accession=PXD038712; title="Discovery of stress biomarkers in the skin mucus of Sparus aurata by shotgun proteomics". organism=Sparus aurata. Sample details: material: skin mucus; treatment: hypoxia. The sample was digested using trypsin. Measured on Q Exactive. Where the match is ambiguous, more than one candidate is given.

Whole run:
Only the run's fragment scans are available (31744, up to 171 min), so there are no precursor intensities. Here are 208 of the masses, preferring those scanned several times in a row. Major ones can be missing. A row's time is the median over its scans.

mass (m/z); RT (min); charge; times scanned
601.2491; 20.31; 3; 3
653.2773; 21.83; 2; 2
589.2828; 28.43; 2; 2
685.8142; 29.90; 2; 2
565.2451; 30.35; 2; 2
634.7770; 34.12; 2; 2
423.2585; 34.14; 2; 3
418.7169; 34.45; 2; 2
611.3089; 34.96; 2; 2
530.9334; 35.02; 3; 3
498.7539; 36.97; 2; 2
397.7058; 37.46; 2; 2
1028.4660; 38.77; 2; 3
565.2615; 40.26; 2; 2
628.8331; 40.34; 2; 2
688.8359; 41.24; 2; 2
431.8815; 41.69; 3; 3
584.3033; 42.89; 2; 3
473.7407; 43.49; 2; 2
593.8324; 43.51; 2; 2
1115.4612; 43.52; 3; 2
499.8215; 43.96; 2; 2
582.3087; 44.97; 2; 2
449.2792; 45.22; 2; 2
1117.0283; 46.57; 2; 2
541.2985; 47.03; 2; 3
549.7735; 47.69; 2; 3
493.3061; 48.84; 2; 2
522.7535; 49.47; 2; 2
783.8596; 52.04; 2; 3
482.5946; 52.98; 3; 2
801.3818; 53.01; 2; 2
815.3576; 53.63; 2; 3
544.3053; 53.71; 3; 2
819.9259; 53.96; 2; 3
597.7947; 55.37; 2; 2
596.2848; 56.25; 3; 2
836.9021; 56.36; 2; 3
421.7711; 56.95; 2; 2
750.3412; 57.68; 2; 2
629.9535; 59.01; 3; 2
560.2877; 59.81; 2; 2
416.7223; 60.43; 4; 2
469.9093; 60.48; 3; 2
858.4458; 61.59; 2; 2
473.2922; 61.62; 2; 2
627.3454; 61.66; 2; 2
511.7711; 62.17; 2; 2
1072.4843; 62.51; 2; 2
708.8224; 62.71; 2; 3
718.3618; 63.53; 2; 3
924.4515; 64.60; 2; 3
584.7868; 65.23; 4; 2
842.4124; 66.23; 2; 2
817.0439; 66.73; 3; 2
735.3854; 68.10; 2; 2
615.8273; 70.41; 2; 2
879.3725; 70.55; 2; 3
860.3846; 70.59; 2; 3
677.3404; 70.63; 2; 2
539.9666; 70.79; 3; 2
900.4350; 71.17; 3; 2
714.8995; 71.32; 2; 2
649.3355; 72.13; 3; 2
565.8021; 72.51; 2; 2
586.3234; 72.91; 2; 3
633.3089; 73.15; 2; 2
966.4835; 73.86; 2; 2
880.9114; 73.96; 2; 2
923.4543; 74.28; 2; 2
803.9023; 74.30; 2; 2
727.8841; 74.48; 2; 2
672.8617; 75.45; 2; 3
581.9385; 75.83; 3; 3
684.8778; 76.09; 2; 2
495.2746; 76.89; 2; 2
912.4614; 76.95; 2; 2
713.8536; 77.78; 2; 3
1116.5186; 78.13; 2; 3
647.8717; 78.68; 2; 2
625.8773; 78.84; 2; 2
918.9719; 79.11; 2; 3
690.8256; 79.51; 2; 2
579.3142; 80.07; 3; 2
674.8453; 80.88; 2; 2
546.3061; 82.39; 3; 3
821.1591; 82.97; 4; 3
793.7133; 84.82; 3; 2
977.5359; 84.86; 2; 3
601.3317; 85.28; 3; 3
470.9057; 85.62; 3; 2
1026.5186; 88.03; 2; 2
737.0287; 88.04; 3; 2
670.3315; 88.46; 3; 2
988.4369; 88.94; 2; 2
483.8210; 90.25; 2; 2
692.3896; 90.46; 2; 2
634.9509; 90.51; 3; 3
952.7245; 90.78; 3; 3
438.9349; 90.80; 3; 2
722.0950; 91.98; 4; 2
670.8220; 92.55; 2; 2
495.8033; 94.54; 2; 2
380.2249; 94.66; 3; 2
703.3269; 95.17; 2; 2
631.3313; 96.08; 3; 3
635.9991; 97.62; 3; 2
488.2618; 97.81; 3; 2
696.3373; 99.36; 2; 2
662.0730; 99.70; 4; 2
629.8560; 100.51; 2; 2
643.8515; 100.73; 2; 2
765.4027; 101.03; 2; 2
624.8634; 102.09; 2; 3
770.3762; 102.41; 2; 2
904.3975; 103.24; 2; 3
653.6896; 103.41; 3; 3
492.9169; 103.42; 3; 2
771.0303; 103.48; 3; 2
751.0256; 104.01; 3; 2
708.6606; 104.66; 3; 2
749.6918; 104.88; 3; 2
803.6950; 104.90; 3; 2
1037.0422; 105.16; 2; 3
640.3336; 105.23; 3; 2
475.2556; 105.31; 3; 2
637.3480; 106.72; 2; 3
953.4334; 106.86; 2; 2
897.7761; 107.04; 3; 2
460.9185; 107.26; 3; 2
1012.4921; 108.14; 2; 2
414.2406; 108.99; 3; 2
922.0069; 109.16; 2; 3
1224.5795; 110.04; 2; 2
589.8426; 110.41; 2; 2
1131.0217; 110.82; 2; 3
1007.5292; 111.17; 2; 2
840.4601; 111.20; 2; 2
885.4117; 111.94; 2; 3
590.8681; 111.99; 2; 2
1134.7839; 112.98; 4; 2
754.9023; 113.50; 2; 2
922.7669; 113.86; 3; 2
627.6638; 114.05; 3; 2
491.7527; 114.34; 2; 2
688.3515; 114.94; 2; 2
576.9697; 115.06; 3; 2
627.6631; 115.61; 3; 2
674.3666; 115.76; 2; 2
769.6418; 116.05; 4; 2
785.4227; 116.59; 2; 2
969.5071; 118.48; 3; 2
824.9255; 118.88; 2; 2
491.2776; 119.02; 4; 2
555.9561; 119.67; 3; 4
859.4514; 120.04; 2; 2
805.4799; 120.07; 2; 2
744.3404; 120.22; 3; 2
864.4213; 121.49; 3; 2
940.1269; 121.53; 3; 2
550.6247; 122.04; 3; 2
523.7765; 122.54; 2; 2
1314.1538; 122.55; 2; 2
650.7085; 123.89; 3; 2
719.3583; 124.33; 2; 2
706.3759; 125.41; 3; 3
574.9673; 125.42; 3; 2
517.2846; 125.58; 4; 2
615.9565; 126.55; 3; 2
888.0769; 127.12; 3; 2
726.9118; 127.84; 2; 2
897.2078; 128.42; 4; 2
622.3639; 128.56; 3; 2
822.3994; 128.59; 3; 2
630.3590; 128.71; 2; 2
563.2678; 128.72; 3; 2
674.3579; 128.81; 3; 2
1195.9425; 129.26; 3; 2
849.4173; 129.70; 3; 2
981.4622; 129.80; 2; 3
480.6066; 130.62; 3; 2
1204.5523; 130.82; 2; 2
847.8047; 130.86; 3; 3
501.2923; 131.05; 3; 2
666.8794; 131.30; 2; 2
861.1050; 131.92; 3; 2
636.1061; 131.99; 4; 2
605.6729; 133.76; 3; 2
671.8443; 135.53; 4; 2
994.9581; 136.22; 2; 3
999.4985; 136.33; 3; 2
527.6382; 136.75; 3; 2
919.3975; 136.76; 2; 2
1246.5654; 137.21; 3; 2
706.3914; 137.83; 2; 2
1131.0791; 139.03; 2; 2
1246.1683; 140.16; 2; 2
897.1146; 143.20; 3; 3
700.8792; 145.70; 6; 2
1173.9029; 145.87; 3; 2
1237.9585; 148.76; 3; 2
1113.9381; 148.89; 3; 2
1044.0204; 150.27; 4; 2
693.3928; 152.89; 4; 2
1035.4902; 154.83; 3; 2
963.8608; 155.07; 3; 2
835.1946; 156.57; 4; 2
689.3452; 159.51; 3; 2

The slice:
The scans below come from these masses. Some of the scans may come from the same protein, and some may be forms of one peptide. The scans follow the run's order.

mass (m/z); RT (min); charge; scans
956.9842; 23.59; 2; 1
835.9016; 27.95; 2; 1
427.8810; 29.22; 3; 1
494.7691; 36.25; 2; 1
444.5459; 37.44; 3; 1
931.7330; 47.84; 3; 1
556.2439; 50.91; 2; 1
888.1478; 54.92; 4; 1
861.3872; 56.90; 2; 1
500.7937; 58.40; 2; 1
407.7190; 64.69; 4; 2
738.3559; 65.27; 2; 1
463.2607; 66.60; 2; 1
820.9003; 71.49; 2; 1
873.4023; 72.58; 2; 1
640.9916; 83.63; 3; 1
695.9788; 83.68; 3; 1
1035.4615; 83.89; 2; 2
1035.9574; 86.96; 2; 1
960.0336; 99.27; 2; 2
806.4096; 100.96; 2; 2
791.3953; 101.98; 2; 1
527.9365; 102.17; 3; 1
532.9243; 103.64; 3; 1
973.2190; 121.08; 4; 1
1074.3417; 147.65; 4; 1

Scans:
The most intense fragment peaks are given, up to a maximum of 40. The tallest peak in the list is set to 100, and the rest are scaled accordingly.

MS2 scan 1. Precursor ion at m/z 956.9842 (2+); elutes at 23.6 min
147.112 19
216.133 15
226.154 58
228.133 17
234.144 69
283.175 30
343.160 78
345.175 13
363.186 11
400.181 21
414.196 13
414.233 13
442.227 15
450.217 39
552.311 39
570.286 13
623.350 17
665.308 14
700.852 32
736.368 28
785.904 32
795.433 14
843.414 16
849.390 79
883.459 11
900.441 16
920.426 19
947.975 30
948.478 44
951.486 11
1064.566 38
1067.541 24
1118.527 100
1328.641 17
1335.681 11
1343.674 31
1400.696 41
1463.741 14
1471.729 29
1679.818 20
Top hit: LNDVAGPKPTAPSSQSESK
P(correct): 99%
Protein: Heparin binding growth factor (HDGF, A0A671VY78)
Fragment assignments: 147.112 y1, 216.133 y2-H2O, 226.154 internal PK, 228.133 b2, 234.144 y2, 283.175 internal GPK, 343.160 b3, 345.175 y3-H2O, 363.186 y3, 400.181 internal NDVA, 414.233 a4, 442.227 b4, 450.217 y4, 570.286 b6, 665.308 y6, 700.852 y14++, 736.368 y15++, 785.904 y16++, 795.433 b8, 843.414 y17++, 849.390 y8, 900.441 y18++, 920.426 y9, 947.975 prec-H2O++, 948.478 prec-H2O++ isotope, 1064.566 b11, 1118.527 y11, 1335.681 b14, 1343.674 y13, 1400.696 y14, 1463.741 b15, 1471.729 y15, 1679.818 b17

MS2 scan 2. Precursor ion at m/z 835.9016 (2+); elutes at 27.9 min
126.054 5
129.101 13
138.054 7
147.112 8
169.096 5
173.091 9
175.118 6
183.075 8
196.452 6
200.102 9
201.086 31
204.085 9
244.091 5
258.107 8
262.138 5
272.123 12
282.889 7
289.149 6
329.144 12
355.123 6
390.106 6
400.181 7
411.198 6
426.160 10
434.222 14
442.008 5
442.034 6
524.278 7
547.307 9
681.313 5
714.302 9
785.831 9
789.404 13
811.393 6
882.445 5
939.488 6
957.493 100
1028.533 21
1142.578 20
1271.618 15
Top hit: AEAQENAPAGGQLTADK
P(correct): 99%
Protein: Heparin binding growth factor (HDGF, A0A671VY78)
Fragment assignments: 129.101 y1-H2O, 147.112 y1, 169.096 internal AP, 173.091 a2, 183.075 b2-H2O, 200.102 internal AQ, 201.086 b2, 244.091 internal EN, 258.107 internal QE, 262.138 y2, 272.123 b3, 329.144 internal EAQ, 400.181 b4, 411.198 internal PAGGQ, 434.222 y4, 524.278 internal PAGGQL, 547.307 y5, 714.302 b7, 789.404 y8, 939.488 y10-H2O, 957.493 y10, 1028.533 y11, 1142.578 y12, 1271.618 y13

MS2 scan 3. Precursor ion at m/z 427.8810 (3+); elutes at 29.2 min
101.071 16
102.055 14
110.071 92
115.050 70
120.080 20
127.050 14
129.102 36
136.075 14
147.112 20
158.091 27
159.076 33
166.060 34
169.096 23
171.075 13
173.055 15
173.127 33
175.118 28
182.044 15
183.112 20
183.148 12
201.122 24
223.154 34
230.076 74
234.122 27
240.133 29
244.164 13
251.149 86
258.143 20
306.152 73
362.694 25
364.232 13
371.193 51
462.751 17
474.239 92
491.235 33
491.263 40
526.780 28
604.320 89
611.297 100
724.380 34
Top hit: GGDAGSLLHGNAGR
P(correct): 99%
Protein: Superoxide dismutase [Cu-Zn] (SOD3, A0A671WDQ2)
Fragment assignments: 110.071 immonium H, 115.050 b2, 158.091 y1-NH3, 173.055 internal GD, 173.127 internal SL-CO, 175.118 y1, 183.112 internal SL-H2O, 201.122 internal SL, 223.154 internal LH-CO, 230.076 b3, 240.133 internal GSL-H2O, 251.149 internal LH, 258.143 internal GSL, 306.152 y6++, 362.694 y7++, 364.232 internal LLH, 462.751 y9++, 474.239 y5, 491.263 y10++, 526.780 y11++, 611.297 y6, 724.380 y7

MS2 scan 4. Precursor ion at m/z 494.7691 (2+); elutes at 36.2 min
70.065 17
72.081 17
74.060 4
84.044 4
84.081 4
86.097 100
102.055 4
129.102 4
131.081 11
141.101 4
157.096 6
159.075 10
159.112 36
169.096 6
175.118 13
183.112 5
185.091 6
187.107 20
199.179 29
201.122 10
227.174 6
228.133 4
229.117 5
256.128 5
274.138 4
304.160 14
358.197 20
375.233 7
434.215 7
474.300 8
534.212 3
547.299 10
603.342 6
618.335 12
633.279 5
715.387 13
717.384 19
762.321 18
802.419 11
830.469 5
Top hit: SVSPALVC(cam)R
P(correct): 90%
Protein: Cullin-associated and neddylation-dissociated 1 (CAND1, A0A671W972)
Fragment assignments: 70.065 immonium P, 72.081 immonium V, 86.097 immonium L/I, 157.096 internal SP-CO, 159.112 a2, 169.096 b2-H2O, 175.118 y1, 185.091 internal SP, 187.107 b2, 256.128 b3-H2O, 274.138 b3, 358.197 y6++, 434.215 y3, 547.299 y4, 618.335 y5, 715.387 y6, 802.419 y7

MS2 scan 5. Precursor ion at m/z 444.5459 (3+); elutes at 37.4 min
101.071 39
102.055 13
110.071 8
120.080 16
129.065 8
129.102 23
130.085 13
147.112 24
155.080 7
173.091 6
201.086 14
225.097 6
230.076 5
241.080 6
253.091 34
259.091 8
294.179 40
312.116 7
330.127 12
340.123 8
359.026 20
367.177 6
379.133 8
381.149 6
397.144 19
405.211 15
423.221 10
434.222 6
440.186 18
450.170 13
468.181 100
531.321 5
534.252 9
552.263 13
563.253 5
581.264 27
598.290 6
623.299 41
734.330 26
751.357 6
Top hit: DHSGALQAEEFK
P(correct): 99%
Protein: Actinin alpha 4 (ACTN4, A0A671WKF9)
Fragment assignments: 101.071 immonium Q, 102.055 immonium E, 110.071 immonium H, 120.080 immonium F, 129.065 internal GA, 129.102 y1-H2O, 130.085 y1-NH3, 147.112 y1, 173.091 internal AE-CO, 201.086 internal AE, 225.097 a2, 241.080 internal EE-H2O, 253.091 b2, 259.091 internal EE, 294.179 y2, 312.116 internal AEE-H2O, 330.127 internal AEE, 340.123 b3, 367.177 y6-H2O++, 379.133 b4-H2O, 397.144 b4, 405.211 y3-H2O, 423.221 y3, 440.186 a5, 450.170 b5-H2O, 468.181 b5, 534.252 y4-H2O, 552.263 y4, 563.253 b6-H2O, 581.264 b6, 623.299 y5, 734.330 y6-NH3, 751.357 y6

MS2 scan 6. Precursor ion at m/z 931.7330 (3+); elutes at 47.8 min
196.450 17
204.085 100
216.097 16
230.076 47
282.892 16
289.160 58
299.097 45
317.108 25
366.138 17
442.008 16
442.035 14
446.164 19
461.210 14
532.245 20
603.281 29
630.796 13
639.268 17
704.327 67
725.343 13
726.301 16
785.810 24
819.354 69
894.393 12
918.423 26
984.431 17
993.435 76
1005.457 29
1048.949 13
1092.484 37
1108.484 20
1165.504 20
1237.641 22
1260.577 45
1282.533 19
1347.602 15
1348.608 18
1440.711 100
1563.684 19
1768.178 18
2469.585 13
Top hit: NDSFNTEPTSHTDSPASSVDTAAGDNR
P(correct): 99%
Protein: Rho GTPase activating protein 45 (ARHGAP45, A0A671U2R3)
Fragment assignments: 216.097 internal NT, 230.076 b2, 289.160 y2, 299.097 b3-H2O, 317.108 b3, 446.164 b4-H2O, 461.210 y4, 532.245 y5, 603.281 y6, 630.796 y13++, 639.268 internal PTSHTD, 704.327 y7, 819.354 y8, 894.393 y18++, 918.423 y9, 984.431 y20-H2O++, 993.435 y20++, 1005.457 y10, 1048.949 y21-H2O++, 1092.484 y11, 1108.484 y22++, 1165.504 y23++, 1260.577 y13, 1347.602 y14, 1348.608 y14 isotope, 1563.684 y16

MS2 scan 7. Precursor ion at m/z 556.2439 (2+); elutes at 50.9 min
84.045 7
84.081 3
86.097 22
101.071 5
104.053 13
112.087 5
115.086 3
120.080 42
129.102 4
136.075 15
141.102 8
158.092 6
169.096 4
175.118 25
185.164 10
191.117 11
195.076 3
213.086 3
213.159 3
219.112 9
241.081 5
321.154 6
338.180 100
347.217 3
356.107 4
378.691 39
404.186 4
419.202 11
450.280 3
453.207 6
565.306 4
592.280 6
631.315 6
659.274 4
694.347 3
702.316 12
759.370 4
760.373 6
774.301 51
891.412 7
Top hit: (pyro)-QEDFRDYR
P(correct): 99%
Protein: Actinin alpha 4 (ACTN4, A0A671WKF9)
Fragment assignments: 84.045 a1, 101.071 immonium Q, 112.087 immonium R-NH3, 120.080 immonium F, 136.075 immonium Y, 158.092 y1-NH3, 175.118 y1, 213.086 a2, 241.081 b2, 321.154 y2-NH3, 338.180 y2, 356.107 b3, 378.691 y5++, 419.202 internal DFR, 453.207 y3, 592.280 y4-NH3, 659.274 b5, 774.301 b6

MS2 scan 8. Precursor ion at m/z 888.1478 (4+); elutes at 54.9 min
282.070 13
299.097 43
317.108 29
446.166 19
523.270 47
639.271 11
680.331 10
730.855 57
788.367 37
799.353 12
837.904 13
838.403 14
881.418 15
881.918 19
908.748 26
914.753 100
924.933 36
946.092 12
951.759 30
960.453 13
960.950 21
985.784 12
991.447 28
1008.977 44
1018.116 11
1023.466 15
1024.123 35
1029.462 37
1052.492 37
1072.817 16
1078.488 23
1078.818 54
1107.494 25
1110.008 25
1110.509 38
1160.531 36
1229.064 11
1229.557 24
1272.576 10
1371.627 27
Relative to scan 6, this peptide measures about 756.38 Da heavier. The peaks in common include scan 6's b3. Moved by the same mass, divided by the ion's charge: scan 6's y13++ to 1008.977 (y19++ here), y18++ to 1272.576 (y24++ here), y20++ to 1371.627 (y26++ here).
Top hit: NDSFNTEPTSHTDSPASSVDTAAGDNRETEIQR
P(correct): 99%
Protein: Rho GTPase activating protein 45 (ARHGAP45, A0A671U2R3)
Fragment assignments: 299.097 b3-H2O, 317.108 b3, 446.166 b4-H2O, 523.270 y8++, 639.271 internal PTSHTD, 680.331 y12++, 730.855 y13++, 788.367 y14++, 837.904 y15++, 838.403 y15++ isotope, 881.418 y16++, 881.918 y16++ isotope, 914.753 y26+++, 924.933 y17++, 960.453 y18++, 960.950 y18++ isotope, 991.447 y28+++, 1008.977 y19++, 1029.462 y29+++, 1052.492 y20++, 1078.488 y30+++, 1078.818 y30+++ isotope, 1107.494 y31+++, 1110.008 y21++, 1110.509 y21++ isotope, 1160.531 y22++, 1229.064 y23++, 1229.557 y23++ isotope, 1272.576 y24++, 1371.627 y26++

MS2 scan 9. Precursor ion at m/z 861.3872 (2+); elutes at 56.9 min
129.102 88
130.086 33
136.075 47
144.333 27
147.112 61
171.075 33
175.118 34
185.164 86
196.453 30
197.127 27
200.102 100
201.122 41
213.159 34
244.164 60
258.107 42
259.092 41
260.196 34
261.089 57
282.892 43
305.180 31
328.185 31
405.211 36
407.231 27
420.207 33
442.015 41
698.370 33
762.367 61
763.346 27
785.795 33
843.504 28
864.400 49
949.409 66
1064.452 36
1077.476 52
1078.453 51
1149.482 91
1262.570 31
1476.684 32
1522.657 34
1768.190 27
Top hit: AQMELAEGEEDVDTGK
P(correct): 85%
Protein: DNA polymerase (POLA1, A0A671X2K4)
Fragment assignments: 129.102 y1-H2O, 130.086 y1-NH3, 147.112 y1, 200.102 b2, 258.107 internal AEG, 305.180 y3, 420.207 y4, 763.346 y7, 949.409 y9, 1078.453 y10, 1149.482 y11, 1262.570 y12, 1522.657 y14

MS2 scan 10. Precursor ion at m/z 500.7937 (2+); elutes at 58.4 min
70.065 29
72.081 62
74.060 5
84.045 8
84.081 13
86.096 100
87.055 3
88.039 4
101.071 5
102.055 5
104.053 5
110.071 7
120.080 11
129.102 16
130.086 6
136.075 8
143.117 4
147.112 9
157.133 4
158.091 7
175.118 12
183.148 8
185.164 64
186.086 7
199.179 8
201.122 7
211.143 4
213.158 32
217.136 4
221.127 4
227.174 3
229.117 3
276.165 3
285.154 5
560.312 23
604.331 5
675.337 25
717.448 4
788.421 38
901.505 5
Top hit: VLREATSPK
P(correct): 50%
Protein: Receptor protein-tyrosine kinase (EGFR, A0A671XET8), if the peptide is right
Fragment assignments: 70.065 immonium P, 72.081 immonium V, 74.060 immonium T, 84.045 immonium E-H2O, 84.081 immonium K-NH3, 86.096 immonium L/I, 102.055 immonium E, 129.102 y1-H2O, 130.086 y1-NH3, 147.112 y1, 185.164 a2, 213.158 b2, 276.165 b5-H2O++, 788.421 y7, 901.505 y8

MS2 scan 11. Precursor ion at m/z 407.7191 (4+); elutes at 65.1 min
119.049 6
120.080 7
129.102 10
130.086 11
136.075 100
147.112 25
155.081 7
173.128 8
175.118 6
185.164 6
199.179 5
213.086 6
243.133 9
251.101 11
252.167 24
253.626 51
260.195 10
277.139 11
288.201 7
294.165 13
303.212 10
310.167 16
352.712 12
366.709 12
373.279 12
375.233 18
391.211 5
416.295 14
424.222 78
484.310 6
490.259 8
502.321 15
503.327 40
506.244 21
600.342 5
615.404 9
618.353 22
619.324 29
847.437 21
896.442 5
Top hit: HRPDLIDYDSLRK
P(correct): 99%
Protein: Actinin alpha 4 (ACTN4, A0A671WKF9)
Fragment assignments: 129.102 y1-H2O, 130.086 y1-NH3, 136.075 immonium Y, 147.112 y1, 213.086 internal PD, 252.167 y4++, 253.626 b4++, 277.139 b2-NH3, 294.165 b2, 303.212 y2, 310.167 b5++, 366.709 b6++, 391.211 y6++, 416.295 y3, 424.222 b7++, 503.327 y4, 506.244 b4, 600.342 y5-H2O, 618.353 y5, 619.324 b5, 847.437 b7, 896.442 y7

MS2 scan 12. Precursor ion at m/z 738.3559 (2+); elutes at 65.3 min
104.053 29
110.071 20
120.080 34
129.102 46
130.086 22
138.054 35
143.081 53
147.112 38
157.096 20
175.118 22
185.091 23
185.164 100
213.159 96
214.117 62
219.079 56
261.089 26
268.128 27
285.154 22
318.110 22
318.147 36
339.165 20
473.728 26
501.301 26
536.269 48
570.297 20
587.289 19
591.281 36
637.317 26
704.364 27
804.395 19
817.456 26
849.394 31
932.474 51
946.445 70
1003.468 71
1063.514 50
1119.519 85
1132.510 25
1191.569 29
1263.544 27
Top hit: SPTAPSMFSPPSNR
P(correct): 90%
Protein: Negative elongation factor complex member A (NELFA, A0A671UG52)
Fragment assignments: 104.053 immonium M, 120.080 immonium F, 157.096 a2, 175.118 y1, 185.091 b2, 268.128 b3-H2O, 339.165 b4-H2O, 570.297 y5, 804.395 y7, 1119.519 y10
Likely interfering peptide: IVMEGPPDTPYEK (2+), giving 147.112 y1, 213.159 b2, 536.269 y4, 637.317 y5, 849.394 y7, 946.445 y8, 1003.468 y9, 1132.510 y10, 1263.544 y11

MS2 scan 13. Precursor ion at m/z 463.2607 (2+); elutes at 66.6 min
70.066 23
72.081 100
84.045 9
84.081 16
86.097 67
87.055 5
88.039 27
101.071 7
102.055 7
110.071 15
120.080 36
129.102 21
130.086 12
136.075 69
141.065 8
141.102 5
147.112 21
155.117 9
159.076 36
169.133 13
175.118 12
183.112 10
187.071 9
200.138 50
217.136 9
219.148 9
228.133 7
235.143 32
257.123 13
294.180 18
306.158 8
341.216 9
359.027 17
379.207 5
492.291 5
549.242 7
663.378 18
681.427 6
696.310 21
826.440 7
Top hit: VYGQALFK
P(correct): 99%
Protein: Superoxide dismutase [Cu-Zn] (SOD3, A0A671WDQ2)
Fragment assignments: 72.081 immonium V, 84.045 immonium Q-NH3, 84.081 immonium K-NH3, 86.097 immonium L/I, 101.071 immonium Q, 120.080 immonium F, 129.102 y1-H2O, 130.086 y1-NH3, 136.075 immonium Y, 147.112 y1, 235.143 a2, 257.123 internal GQA, 294.180 y2, 663.378 y6, 826.440 y7

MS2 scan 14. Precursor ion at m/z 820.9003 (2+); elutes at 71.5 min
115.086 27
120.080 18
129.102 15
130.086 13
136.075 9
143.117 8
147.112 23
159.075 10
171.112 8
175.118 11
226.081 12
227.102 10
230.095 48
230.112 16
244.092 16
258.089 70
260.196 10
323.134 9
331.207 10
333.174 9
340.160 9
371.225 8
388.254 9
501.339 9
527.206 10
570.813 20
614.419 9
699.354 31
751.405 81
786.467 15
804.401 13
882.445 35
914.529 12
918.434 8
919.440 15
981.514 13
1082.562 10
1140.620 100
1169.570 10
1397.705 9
Top hit: ENPC(cam)PEQGDIIQIK
P(correct): 99%
Protein: Negative elongation factor complex member A (NELFA, A0A671UG52)
Fragment assignments: 129.102 y1-H2O, 130.086 y1-NH3, 147.112 y1, 226.081 b2-H2O, 244.092 b2, 260.196 y2, 323.134 b3-H2O, 371.225 y3-NH3, 388.254 y3, 501.339 y4, 527.206 internal PEQGD, 570.813 y10++, 614.419 y5, 699.354 y12++, 786.467 y7, 914.529 y8, 1140.620 y10, 1397.705 y12

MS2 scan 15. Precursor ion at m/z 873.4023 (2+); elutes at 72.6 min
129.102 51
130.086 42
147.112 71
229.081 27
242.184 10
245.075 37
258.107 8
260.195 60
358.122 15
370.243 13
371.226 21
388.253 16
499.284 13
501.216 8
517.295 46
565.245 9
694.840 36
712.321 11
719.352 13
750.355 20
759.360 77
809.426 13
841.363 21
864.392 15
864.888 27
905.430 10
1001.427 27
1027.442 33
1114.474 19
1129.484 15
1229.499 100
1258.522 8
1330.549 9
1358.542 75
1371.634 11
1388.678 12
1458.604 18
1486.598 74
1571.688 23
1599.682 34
Top hit: unidentified

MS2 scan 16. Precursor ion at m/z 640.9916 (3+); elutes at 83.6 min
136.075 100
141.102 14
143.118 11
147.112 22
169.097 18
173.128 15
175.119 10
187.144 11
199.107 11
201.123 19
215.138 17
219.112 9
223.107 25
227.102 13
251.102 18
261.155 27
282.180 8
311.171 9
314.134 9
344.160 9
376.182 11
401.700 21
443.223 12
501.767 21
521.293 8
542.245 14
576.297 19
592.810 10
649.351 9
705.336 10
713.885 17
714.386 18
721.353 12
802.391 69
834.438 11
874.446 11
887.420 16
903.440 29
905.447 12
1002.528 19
Top hit: LSGANPYTTITPESIDNK
P(correct): 99%
Protein: Actinin alpha 4 (ACTN4, A0A671WKF9)
Fragment assignments: 136.075 immonium Y, 147.112 y1, 173.128 a2, 187.144 internal TI-CO, 199.107 internal TP, 201.123 b2, 215.138 internal TI, 227.102 internal PE, 261.155 y2, 311.171 b4-H2O, 314.134 internal PES, 376.182 y3, 401.700 y7++, 443.223 b5, 542.245 internal PESID, 576.297 y5, 705.336 y6, 802.391 y7, 887.420 b9-H2O, 903.440 y8

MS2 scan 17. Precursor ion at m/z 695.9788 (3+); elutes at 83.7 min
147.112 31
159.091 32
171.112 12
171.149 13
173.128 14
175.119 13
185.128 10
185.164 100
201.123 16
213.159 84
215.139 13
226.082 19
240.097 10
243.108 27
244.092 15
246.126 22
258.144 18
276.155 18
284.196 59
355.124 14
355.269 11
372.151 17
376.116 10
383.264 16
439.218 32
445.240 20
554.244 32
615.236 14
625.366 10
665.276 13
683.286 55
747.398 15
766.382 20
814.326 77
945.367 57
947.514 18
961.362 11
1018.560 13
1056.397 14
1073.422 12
Top hit: VLAVNQENEQM(ox)MEDYEK
P(correct): 90%
Protein: Actinin alpha 4 (ACTN4, A0A671WKF9)
Fragment assignments: 147.112 y1, 171.112 internal AV, 185.128 internal LA, 185.164 a2, 213.159 b2, 226.082 internal EN-H2O, 243.108 internal NQ, 244.092 internal EN, 258.144 y2-H2O, 276.155 y2, 284.196 b3, 355.269 a4, 372.151 internal NQE, 376.116 internal MED, 383.264 b4, 439.218 y3, 554.244 y4, 625.366 b6, 665.276 y5-H2O, 683.286 y5, 814.326 y6, 961.362 y7

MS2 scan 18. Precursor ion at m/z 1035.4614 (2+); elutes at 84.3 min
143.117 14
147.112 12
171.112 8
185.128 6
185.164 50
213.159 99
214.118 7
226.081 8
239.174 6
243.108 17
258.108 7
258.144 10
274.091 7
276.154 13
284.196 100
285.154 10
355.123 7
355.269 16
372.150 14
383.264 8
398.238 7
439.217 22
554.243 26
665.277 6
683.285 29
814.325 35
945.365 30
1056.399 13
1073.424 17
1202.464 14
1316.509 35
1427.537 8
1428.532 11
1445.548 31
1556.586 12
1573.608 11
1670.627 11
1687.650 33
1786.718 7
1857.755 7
Against scan 17, this peptide measures about 16.01 Da lighter. The peaks in common include scan 17's b3, b4, y1, y2, y3, y4, y5 and y6. Shifted by that mass: that scan's y7 to 945.365.
Top hit: VLAVNQENEQMMEDYEK
P(correct): 99%
Protein: Actinin alpha 4 (ACTN4, A0A671WKF9)
Fragment assignments: 143.117 internal AV-CO, 147.112 y1, 171.112 internal AV, 185.128 internal LA, 185.164 a2, 213.159 b2, 214.118 internal VN, 243.108 internal NQ, 258.108 internal QE, 258.144 y2-H2O, 276.154 y2, 284.196 b3, 285.154 internal AVN, 355.269 a4, 372.150 internal NQE, 383.264 b4, 398.238 internal LAVN, 439.217 y3, 554.243 y4, 665.277 y5-H2O, 683.285 y5, 814.325 y6, 945.365 y7, 1056.399 y8-NH3, 1073.424 y8, 1202.464 y9, 1316.509 y10, 1427.537 y11-H2O, 1428.532 y11-NH3, 1445.548 y11, 1556.586 y12-NH3, 1573.608 y12, 1670.627 y13-NH3, 1687.650 y13, 1786.718 y14, 1857.755 y15

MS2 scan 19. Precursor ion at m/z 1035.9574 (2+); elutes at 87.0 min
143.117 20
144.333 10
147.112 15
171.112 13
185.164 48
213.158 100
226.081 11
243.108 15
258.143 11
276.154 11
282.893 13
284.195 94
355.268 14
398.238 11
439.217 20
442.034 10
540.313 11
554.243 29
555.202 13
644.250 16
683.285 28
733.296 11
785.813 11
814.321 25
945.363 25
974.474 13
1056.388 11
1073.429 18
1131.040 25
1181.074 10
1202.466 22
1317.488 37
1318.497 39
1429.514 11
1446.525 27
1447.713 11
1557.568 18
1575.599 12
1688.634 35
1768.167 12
Against scan 18, the neutral mass is about 0.99 Da heavier. The peaks in common include scan 18's y2, y3, y4, y5, y6, y7, y8 and y9. Moved by the same mass: scan 18's y10 to 1317.488, y11 to 1446.525, y13 to 1688.634.
Top hit: VLAVNQEN(deam)EQMMEDYEK
P(correct): 99%
Protein: Actinin alpha 4 (ACTN4, A0A671WKF9)
Fragment assignments: 143.117 internal AV-CO, 147.112 y1, 171.112 internal AV, 185.164 a2, 213.158 b2, 243.108 internal NQ, 258.143 y2-H2O, 276.154 y2, 284.195 b3, 398.238 internal LAVN, 439.217 y3, 554.243 y4, 683.285 y5, 814.321 y6, 945.363 y7, 1056.388 y8-NH3, 1073.429 y8, 1202.466 y9, 1317.488 y10, 1318.497 y10 isotope, 1429.514 y11-NH3, 1446.525 y11, 1557.568 y12-NH3, 1688.634 y13

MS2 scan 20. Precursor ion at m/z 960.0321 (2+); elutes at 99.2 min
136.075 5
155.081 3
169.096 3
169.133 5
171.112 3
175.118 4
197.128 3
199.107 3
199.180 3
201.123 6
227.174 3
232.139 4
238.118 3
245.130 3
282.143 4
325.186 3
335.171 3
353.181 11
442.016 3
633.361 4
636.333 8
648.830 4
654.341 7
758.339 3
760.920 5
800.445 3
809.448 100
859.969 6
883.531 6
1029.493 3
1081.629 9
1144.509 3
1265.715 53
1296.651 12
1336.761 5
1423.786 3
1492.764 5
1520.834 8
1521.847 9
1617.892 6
Top hit: SLTPPSAPSPTPIGTAVIGR
P(correct): 99%
Protein: Zyxin (zyx, A0A671WFN3)
Fragment assignments: 169.096 internal AP, 171.112 internal IG, 175.118 y1, 199.107 internal TP, 201.123 b2, 232.139 y2, 282.143 internal PPS, 353.181 internal PPSA, 633.361 y13++, 636.333 b7-H2O, 654.341 b7, 760.920 y16++, 800.445 y17-H2O++, 809.448 y17++, 859.969 y18++, 883.531 y9, 1081.629 y11, 1265.715 y13, 1336.761 y14, 1423.786 y15, 1520.834 y16, 1521.847 y16 isotope, 1617.892 y17

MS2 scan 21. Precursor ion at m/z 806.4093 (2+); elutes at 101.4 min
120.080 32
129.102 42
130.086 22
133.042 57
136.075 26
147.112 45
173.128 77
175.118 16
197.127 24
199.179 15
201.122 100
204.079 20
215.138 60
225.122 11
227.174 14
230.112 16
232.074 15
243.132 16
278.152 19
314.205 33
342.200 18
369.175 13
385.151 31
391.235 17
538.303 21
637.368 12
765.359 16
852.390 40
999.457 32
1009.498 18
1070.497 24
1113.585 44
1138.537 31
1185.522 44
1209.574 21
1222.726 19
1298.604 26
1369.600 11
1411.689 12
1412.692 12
Top hit: TVILDAFSSSSEEVK
P(correct): 99%
Protein: Cullin-associated and neddylation-dissociated 1 (CAND1, A0A671W972)
Fragment assignments: 120.080 immonium F, 129.102 y1-H2O, 130.086 y1-NH3, 147.112 y1, 173.128 a2, 199.179 internal IL-CO, 201.122 b2, 227.174 internal IL, 314.205 b3, 342.200 internal ILD, 765.359 y7, 852.390 y8, 999.457 y9, 1070.497 y10, 1185.522 y11, 1298.604 y12, 1411.689 y13, 1412.692 y13 isotope
Likely interfering peptide: EIC(cam)AEDEQVFLMK (2+), giving 243.132 b2, 278.152 y2, 391.235 y3, 538.303 y4, 637.368 y5, 1009.498 y8, 1138.537 y9, 1209.574 y10, 1369.600 y11

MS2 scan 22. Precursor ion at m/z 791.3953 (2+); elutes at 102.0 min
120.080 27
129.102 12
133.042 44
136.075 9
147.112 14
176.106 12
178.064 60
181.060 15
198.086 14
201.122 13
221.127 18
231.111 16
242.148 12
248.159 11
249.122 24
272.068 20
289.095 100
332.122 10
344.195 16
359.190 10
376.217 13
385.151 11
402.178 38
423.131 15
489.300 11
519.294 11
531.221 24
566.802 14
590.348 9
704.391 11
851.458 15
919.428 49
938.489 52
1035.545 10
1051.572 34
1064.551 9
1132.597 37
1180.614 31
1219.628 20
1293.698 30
Top hit: C(cam)QLEISFNTLQTK
P(correct): 90%
Protein: Actinin alpha 4 (ACTN4, A0A671WKF9)
Fragment assignments: 120.080 immonium F, 129.102 y1-H2O, 133.042 a1, 147.112 y1, 201.122 internal IS, 242.148 internal QL, 248.159 y2, 272.068 b2-NH3, 289.095 b2, 359.190 y3-NH3, 376.217 y3, 385.151 b3-NH3, 402.178 b3, 489.300 y4, 531.221 b4, 590.348 y5, 704.391 y6, 851.458 y7, 938.489 y8, 1051.572 y9, 1180.614 y10, 1293.698 y11
Likely interfering peptide: FTISPSTTQVAGIMK (2+), giving 249.122 b2, 519.294 y5, 1035.545 y10, 1132.597 y11, 1219.628 y12

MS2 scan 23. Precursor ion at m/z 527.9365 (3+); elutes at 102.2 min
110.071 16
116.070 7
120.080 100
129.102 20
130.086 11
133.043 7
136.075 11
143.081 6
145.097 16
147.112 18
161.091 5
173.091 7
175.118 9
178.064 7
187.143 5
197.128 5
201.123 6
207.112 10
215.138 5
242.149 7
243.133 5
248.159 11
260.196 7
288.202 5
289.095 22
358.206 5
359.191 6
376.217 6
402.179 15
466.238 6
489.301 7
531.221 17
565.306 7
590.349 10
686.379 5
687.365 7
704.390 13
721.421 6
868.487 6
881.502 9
Same neutral mass as scan 22, in a different charge state and at about the same time. Shared peaks include that scan's b3, b4, y1, y2, y3, y4, y5 and y6.
Top hit: C(cam)QLEISFNTLQTK
P(correct): 99%
Protein: Actinin alpha 4 (ACTN4, A0A671WKF9)
Fragment assignments: 116.070 y2-NH3++, 120.080 immonium F, 129.102 y1-H2O, 130.086 y1-NH3, 133.043 a1, 147.112 y1, 187.143 internal TL-CO, 197.128 internal TL-H2O, 201.123 internal IS, 215.138 internal TL, 242.149 internal QL, 243.133 internal LE, 248.159 y2, 289.095 b2, 358.206 y3-H2O, 359.191 y3-NH3, 376.217 y3, 402.179 b3, 489.301 y4, 531.221 b4, 590.349 y5, 686.379 y6-H2O, 687.365 y6-NH3, 704.390 y6

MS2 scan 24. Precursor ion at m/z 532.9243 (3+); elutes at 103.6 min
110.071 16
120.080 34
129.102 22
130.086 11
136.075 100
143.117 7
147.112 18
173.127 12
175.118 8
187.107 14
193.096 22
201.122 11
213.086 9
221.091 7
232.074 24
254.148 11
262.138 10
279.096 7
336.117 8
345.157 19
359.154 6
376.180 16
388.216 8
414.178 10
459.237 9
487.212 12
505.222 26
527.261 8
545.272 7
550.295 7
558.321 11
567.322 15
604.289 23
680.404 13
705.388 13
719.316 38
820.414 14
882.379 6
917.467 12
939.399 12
Top hit: AC(cam)LISLGYDVENDK
P(correct): 99%
Protein: Actinin alpha 4 (ACTN4, A0A671WKF9)
Fragment assignments: 129.102 y1-H2O, 130.086 y1-NH3, 136.075 immonium Y, 147.112 y1, 173.127 internal IS-CO, 193.096 internal GY-CO, 201.122 internal IS, 221.091 internal GY, 232.074 b2, 262.138 y2, 279.096 internal YD, 336.117 internal GYD, 345.157 b3, 359.154 y3-NH3, 376.180 y3, 487.212 y4-H2O, 505.222 y4, 527.261 b5-H2O, 545.272 b5, 604.289 y5, 719.316 y6, 882.379 y7, 939.399 y8

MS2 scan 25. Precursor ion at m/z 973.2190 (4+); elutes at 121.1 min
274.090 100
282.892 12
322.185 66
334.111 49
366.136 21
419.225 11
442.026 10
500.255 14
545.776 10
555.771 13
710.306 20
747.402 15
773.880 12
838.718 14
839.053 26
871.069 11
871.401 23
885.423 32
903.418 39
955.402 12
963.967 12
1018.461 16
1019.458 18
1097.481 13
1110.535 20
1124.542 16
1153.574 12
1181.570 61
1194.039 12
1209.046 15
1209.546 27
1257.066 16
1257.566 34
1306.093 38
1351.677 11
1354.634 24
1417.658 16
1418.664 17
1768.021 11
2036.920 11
Top hit: IIEFMHNPQAPPPPEQSWEDKPSSVSHLGSEDFR picked at isotope +1
P(correct): 90%
Protein: Protein disulfide-isomerase A5 (PDIA5, A0A671XHK1)
Fragment assignments: 322.185 y2, 555.771 b9++, 710.306 y6, 838.718 y22+++, 839.053 y22+++ isotope, 871.069 y23+++, 871.401 y23+++ isotope, 885.423 b7, 903.418 y24+++, 1110.535 b9, 1153.574 a10, 1181.570 b10, 1209.046 y21++, 1209.546 y21++ isotope, 1257.566 y22++, 1306.093 y23++, 1354.634 y24++, 1417.658 y13, 1418.664 y13 isotope

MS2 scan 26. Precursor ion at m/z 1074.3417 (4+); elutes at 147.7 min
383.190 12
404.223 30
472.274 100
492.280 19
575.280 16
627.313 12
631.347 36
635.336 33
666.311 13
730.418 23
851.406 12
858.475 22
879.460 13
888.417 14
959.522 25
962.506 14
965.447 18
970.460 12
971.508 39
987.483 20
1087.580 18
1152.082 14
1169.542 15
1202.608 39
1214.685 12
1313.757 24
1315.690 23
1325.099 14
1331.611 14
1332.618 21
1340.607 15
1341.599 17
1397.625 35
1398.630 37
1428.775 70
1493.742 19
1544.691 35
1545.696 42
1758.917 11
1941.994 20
Top hit: LVYRPNLTGTVVDPASGLSLVSLPSPTMLLDQTQVNLTQR
P(correct): 90%
Protein: Interferon regulatory factor 3 (irf3, A0A671YGR0)
Fragment assignments: 383.190 internal VDPA, 404.223 y3, 627.313 internal PSPTML, 631.347 y5, 730.418 y6, 858.475 y7, 879.460 y15++, 959.522 y8, 962.506 b19-NH3++, 971.508 y17++, 1087.580 y9, 1202.608 y10, 1214.685 b11, 1313.757 b12, 1315.690 y11, 1428.775 b13, 1941.994 y17

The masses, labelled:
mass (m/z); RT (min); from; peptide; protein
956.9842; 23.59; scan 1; LNDVAGPKPTAPSSQSESK; HDGF
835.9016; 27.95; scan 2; AEAQENAPAGGQLTADK; HDGF
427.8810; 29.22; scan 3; GGDAGSLLHGNAGR; SOD3
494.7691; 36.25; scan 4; SVSPALVC(cam)R; CAND1
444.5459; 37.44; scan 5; DHSGALQAEEFK; ACTN4
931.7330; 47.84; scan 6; NDSFNTEPTSHTDSPASSVDTAAGDNR; ARHGAP45
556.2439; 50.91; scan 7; (pyro)-QEDFRDYR; ACTN4
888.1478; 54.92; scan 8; NDSFNTEPTSHTDSPASSVDTAAGDNRETEIQR; ARHGAP45
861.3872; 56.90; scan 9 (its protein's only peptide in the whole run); AQMELAEGEEDVDTGK; POLA1 (rests on one peptide)
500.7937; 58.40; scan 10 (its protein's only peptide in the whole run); VLREATSPK (uncertain); EGFR, if the peptide is right (rests on one peptide)
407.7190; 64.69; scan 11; HRPDLIDYDSLRK; ACTN4
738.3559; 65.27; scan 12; SPTAPSMFSPPSNR; NELFA
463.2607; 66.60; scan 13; VYGQALFK; SOD3
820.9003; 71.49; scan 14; ENPC(cam)PEQGDIIQIK; NELFA
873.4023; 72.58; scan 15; unknown; -
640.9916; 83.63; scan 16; LSGANPYTTITPESIDNK; ACTN4
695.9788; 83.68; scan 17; VLAVNQENEQM(ox)MEDYEK; ACTN4
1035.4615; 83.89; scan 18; VLAVNQENEQMMEDYEK; ACTN4
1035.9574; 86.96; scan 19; VLAVNQEN(deam)EQMMEDYEK; ACTN4
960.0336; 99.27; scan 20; SLTPPSAPSPTPIGTAVIGR; zyx
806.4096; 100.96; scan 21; TVILDAFSSSSEEVK; CAND1
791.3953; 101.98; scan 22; C(cam)QLEISFNTLQTK; ACTN4
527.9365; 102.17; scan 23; C(cam)QLEISFNTLQTK; ACTN4
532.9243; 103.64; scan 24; AC(cam)LISLGYDVENDK; ACTN4
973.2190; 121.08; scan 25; IIEFMHNPQAPPPPEQSWEDKPSSVSHLGSEDFR picked at isotope +1; PDIA5
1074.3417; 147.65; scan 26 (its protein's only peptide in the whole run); LVYRPNLTGTVVDPASGLSLVSLPSPTMLLDQTQVNLTQR; irf3 (rests on one peptide)

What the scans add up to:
- Scans 1 and 2: 2 peptides of Heparin binding growth factor (HDGF, A0A671VY78). These scans cover residues 182-217 of its 262 residues.
- Scans 3 and 13: 2 peptides of Superoxide dismutase [Cu-Zn] (SOD3, A0A671WDQ2). These scans cover residues 62-69 and 173-186 of its 215 residues.
- Scans 4 and 21: 2 peptides of Cullin-associated and neddylation-dissociated 1 (CAND1, A0A671W972). These scans cover residues 386-394 and 876-890 of its 1246 residues.
- Scans 5, 7, 11, 16, 17, 18, 19, 22, 23 and 24: 7 peptides of Actinin alpha 4 (ACTN4, A0A671WKF9). These scans cover residues 173-185, 252-268, 300-307, 319-331, 573-590 and 748-773 of its 814 residues.
- Scans 6 and 8: 2 peptides of Rho GTPase activating protein 45 (ARHGAP45, A0A671U2R3). These scans cover residues 665-697 of its 1278 residues.
- Scans 12 and 14: 2 peptides of Negative elongation factor complex member A (NELFA, A0A671UG52). These scans cover residues 224-237 and 489-502 of its 549 residues.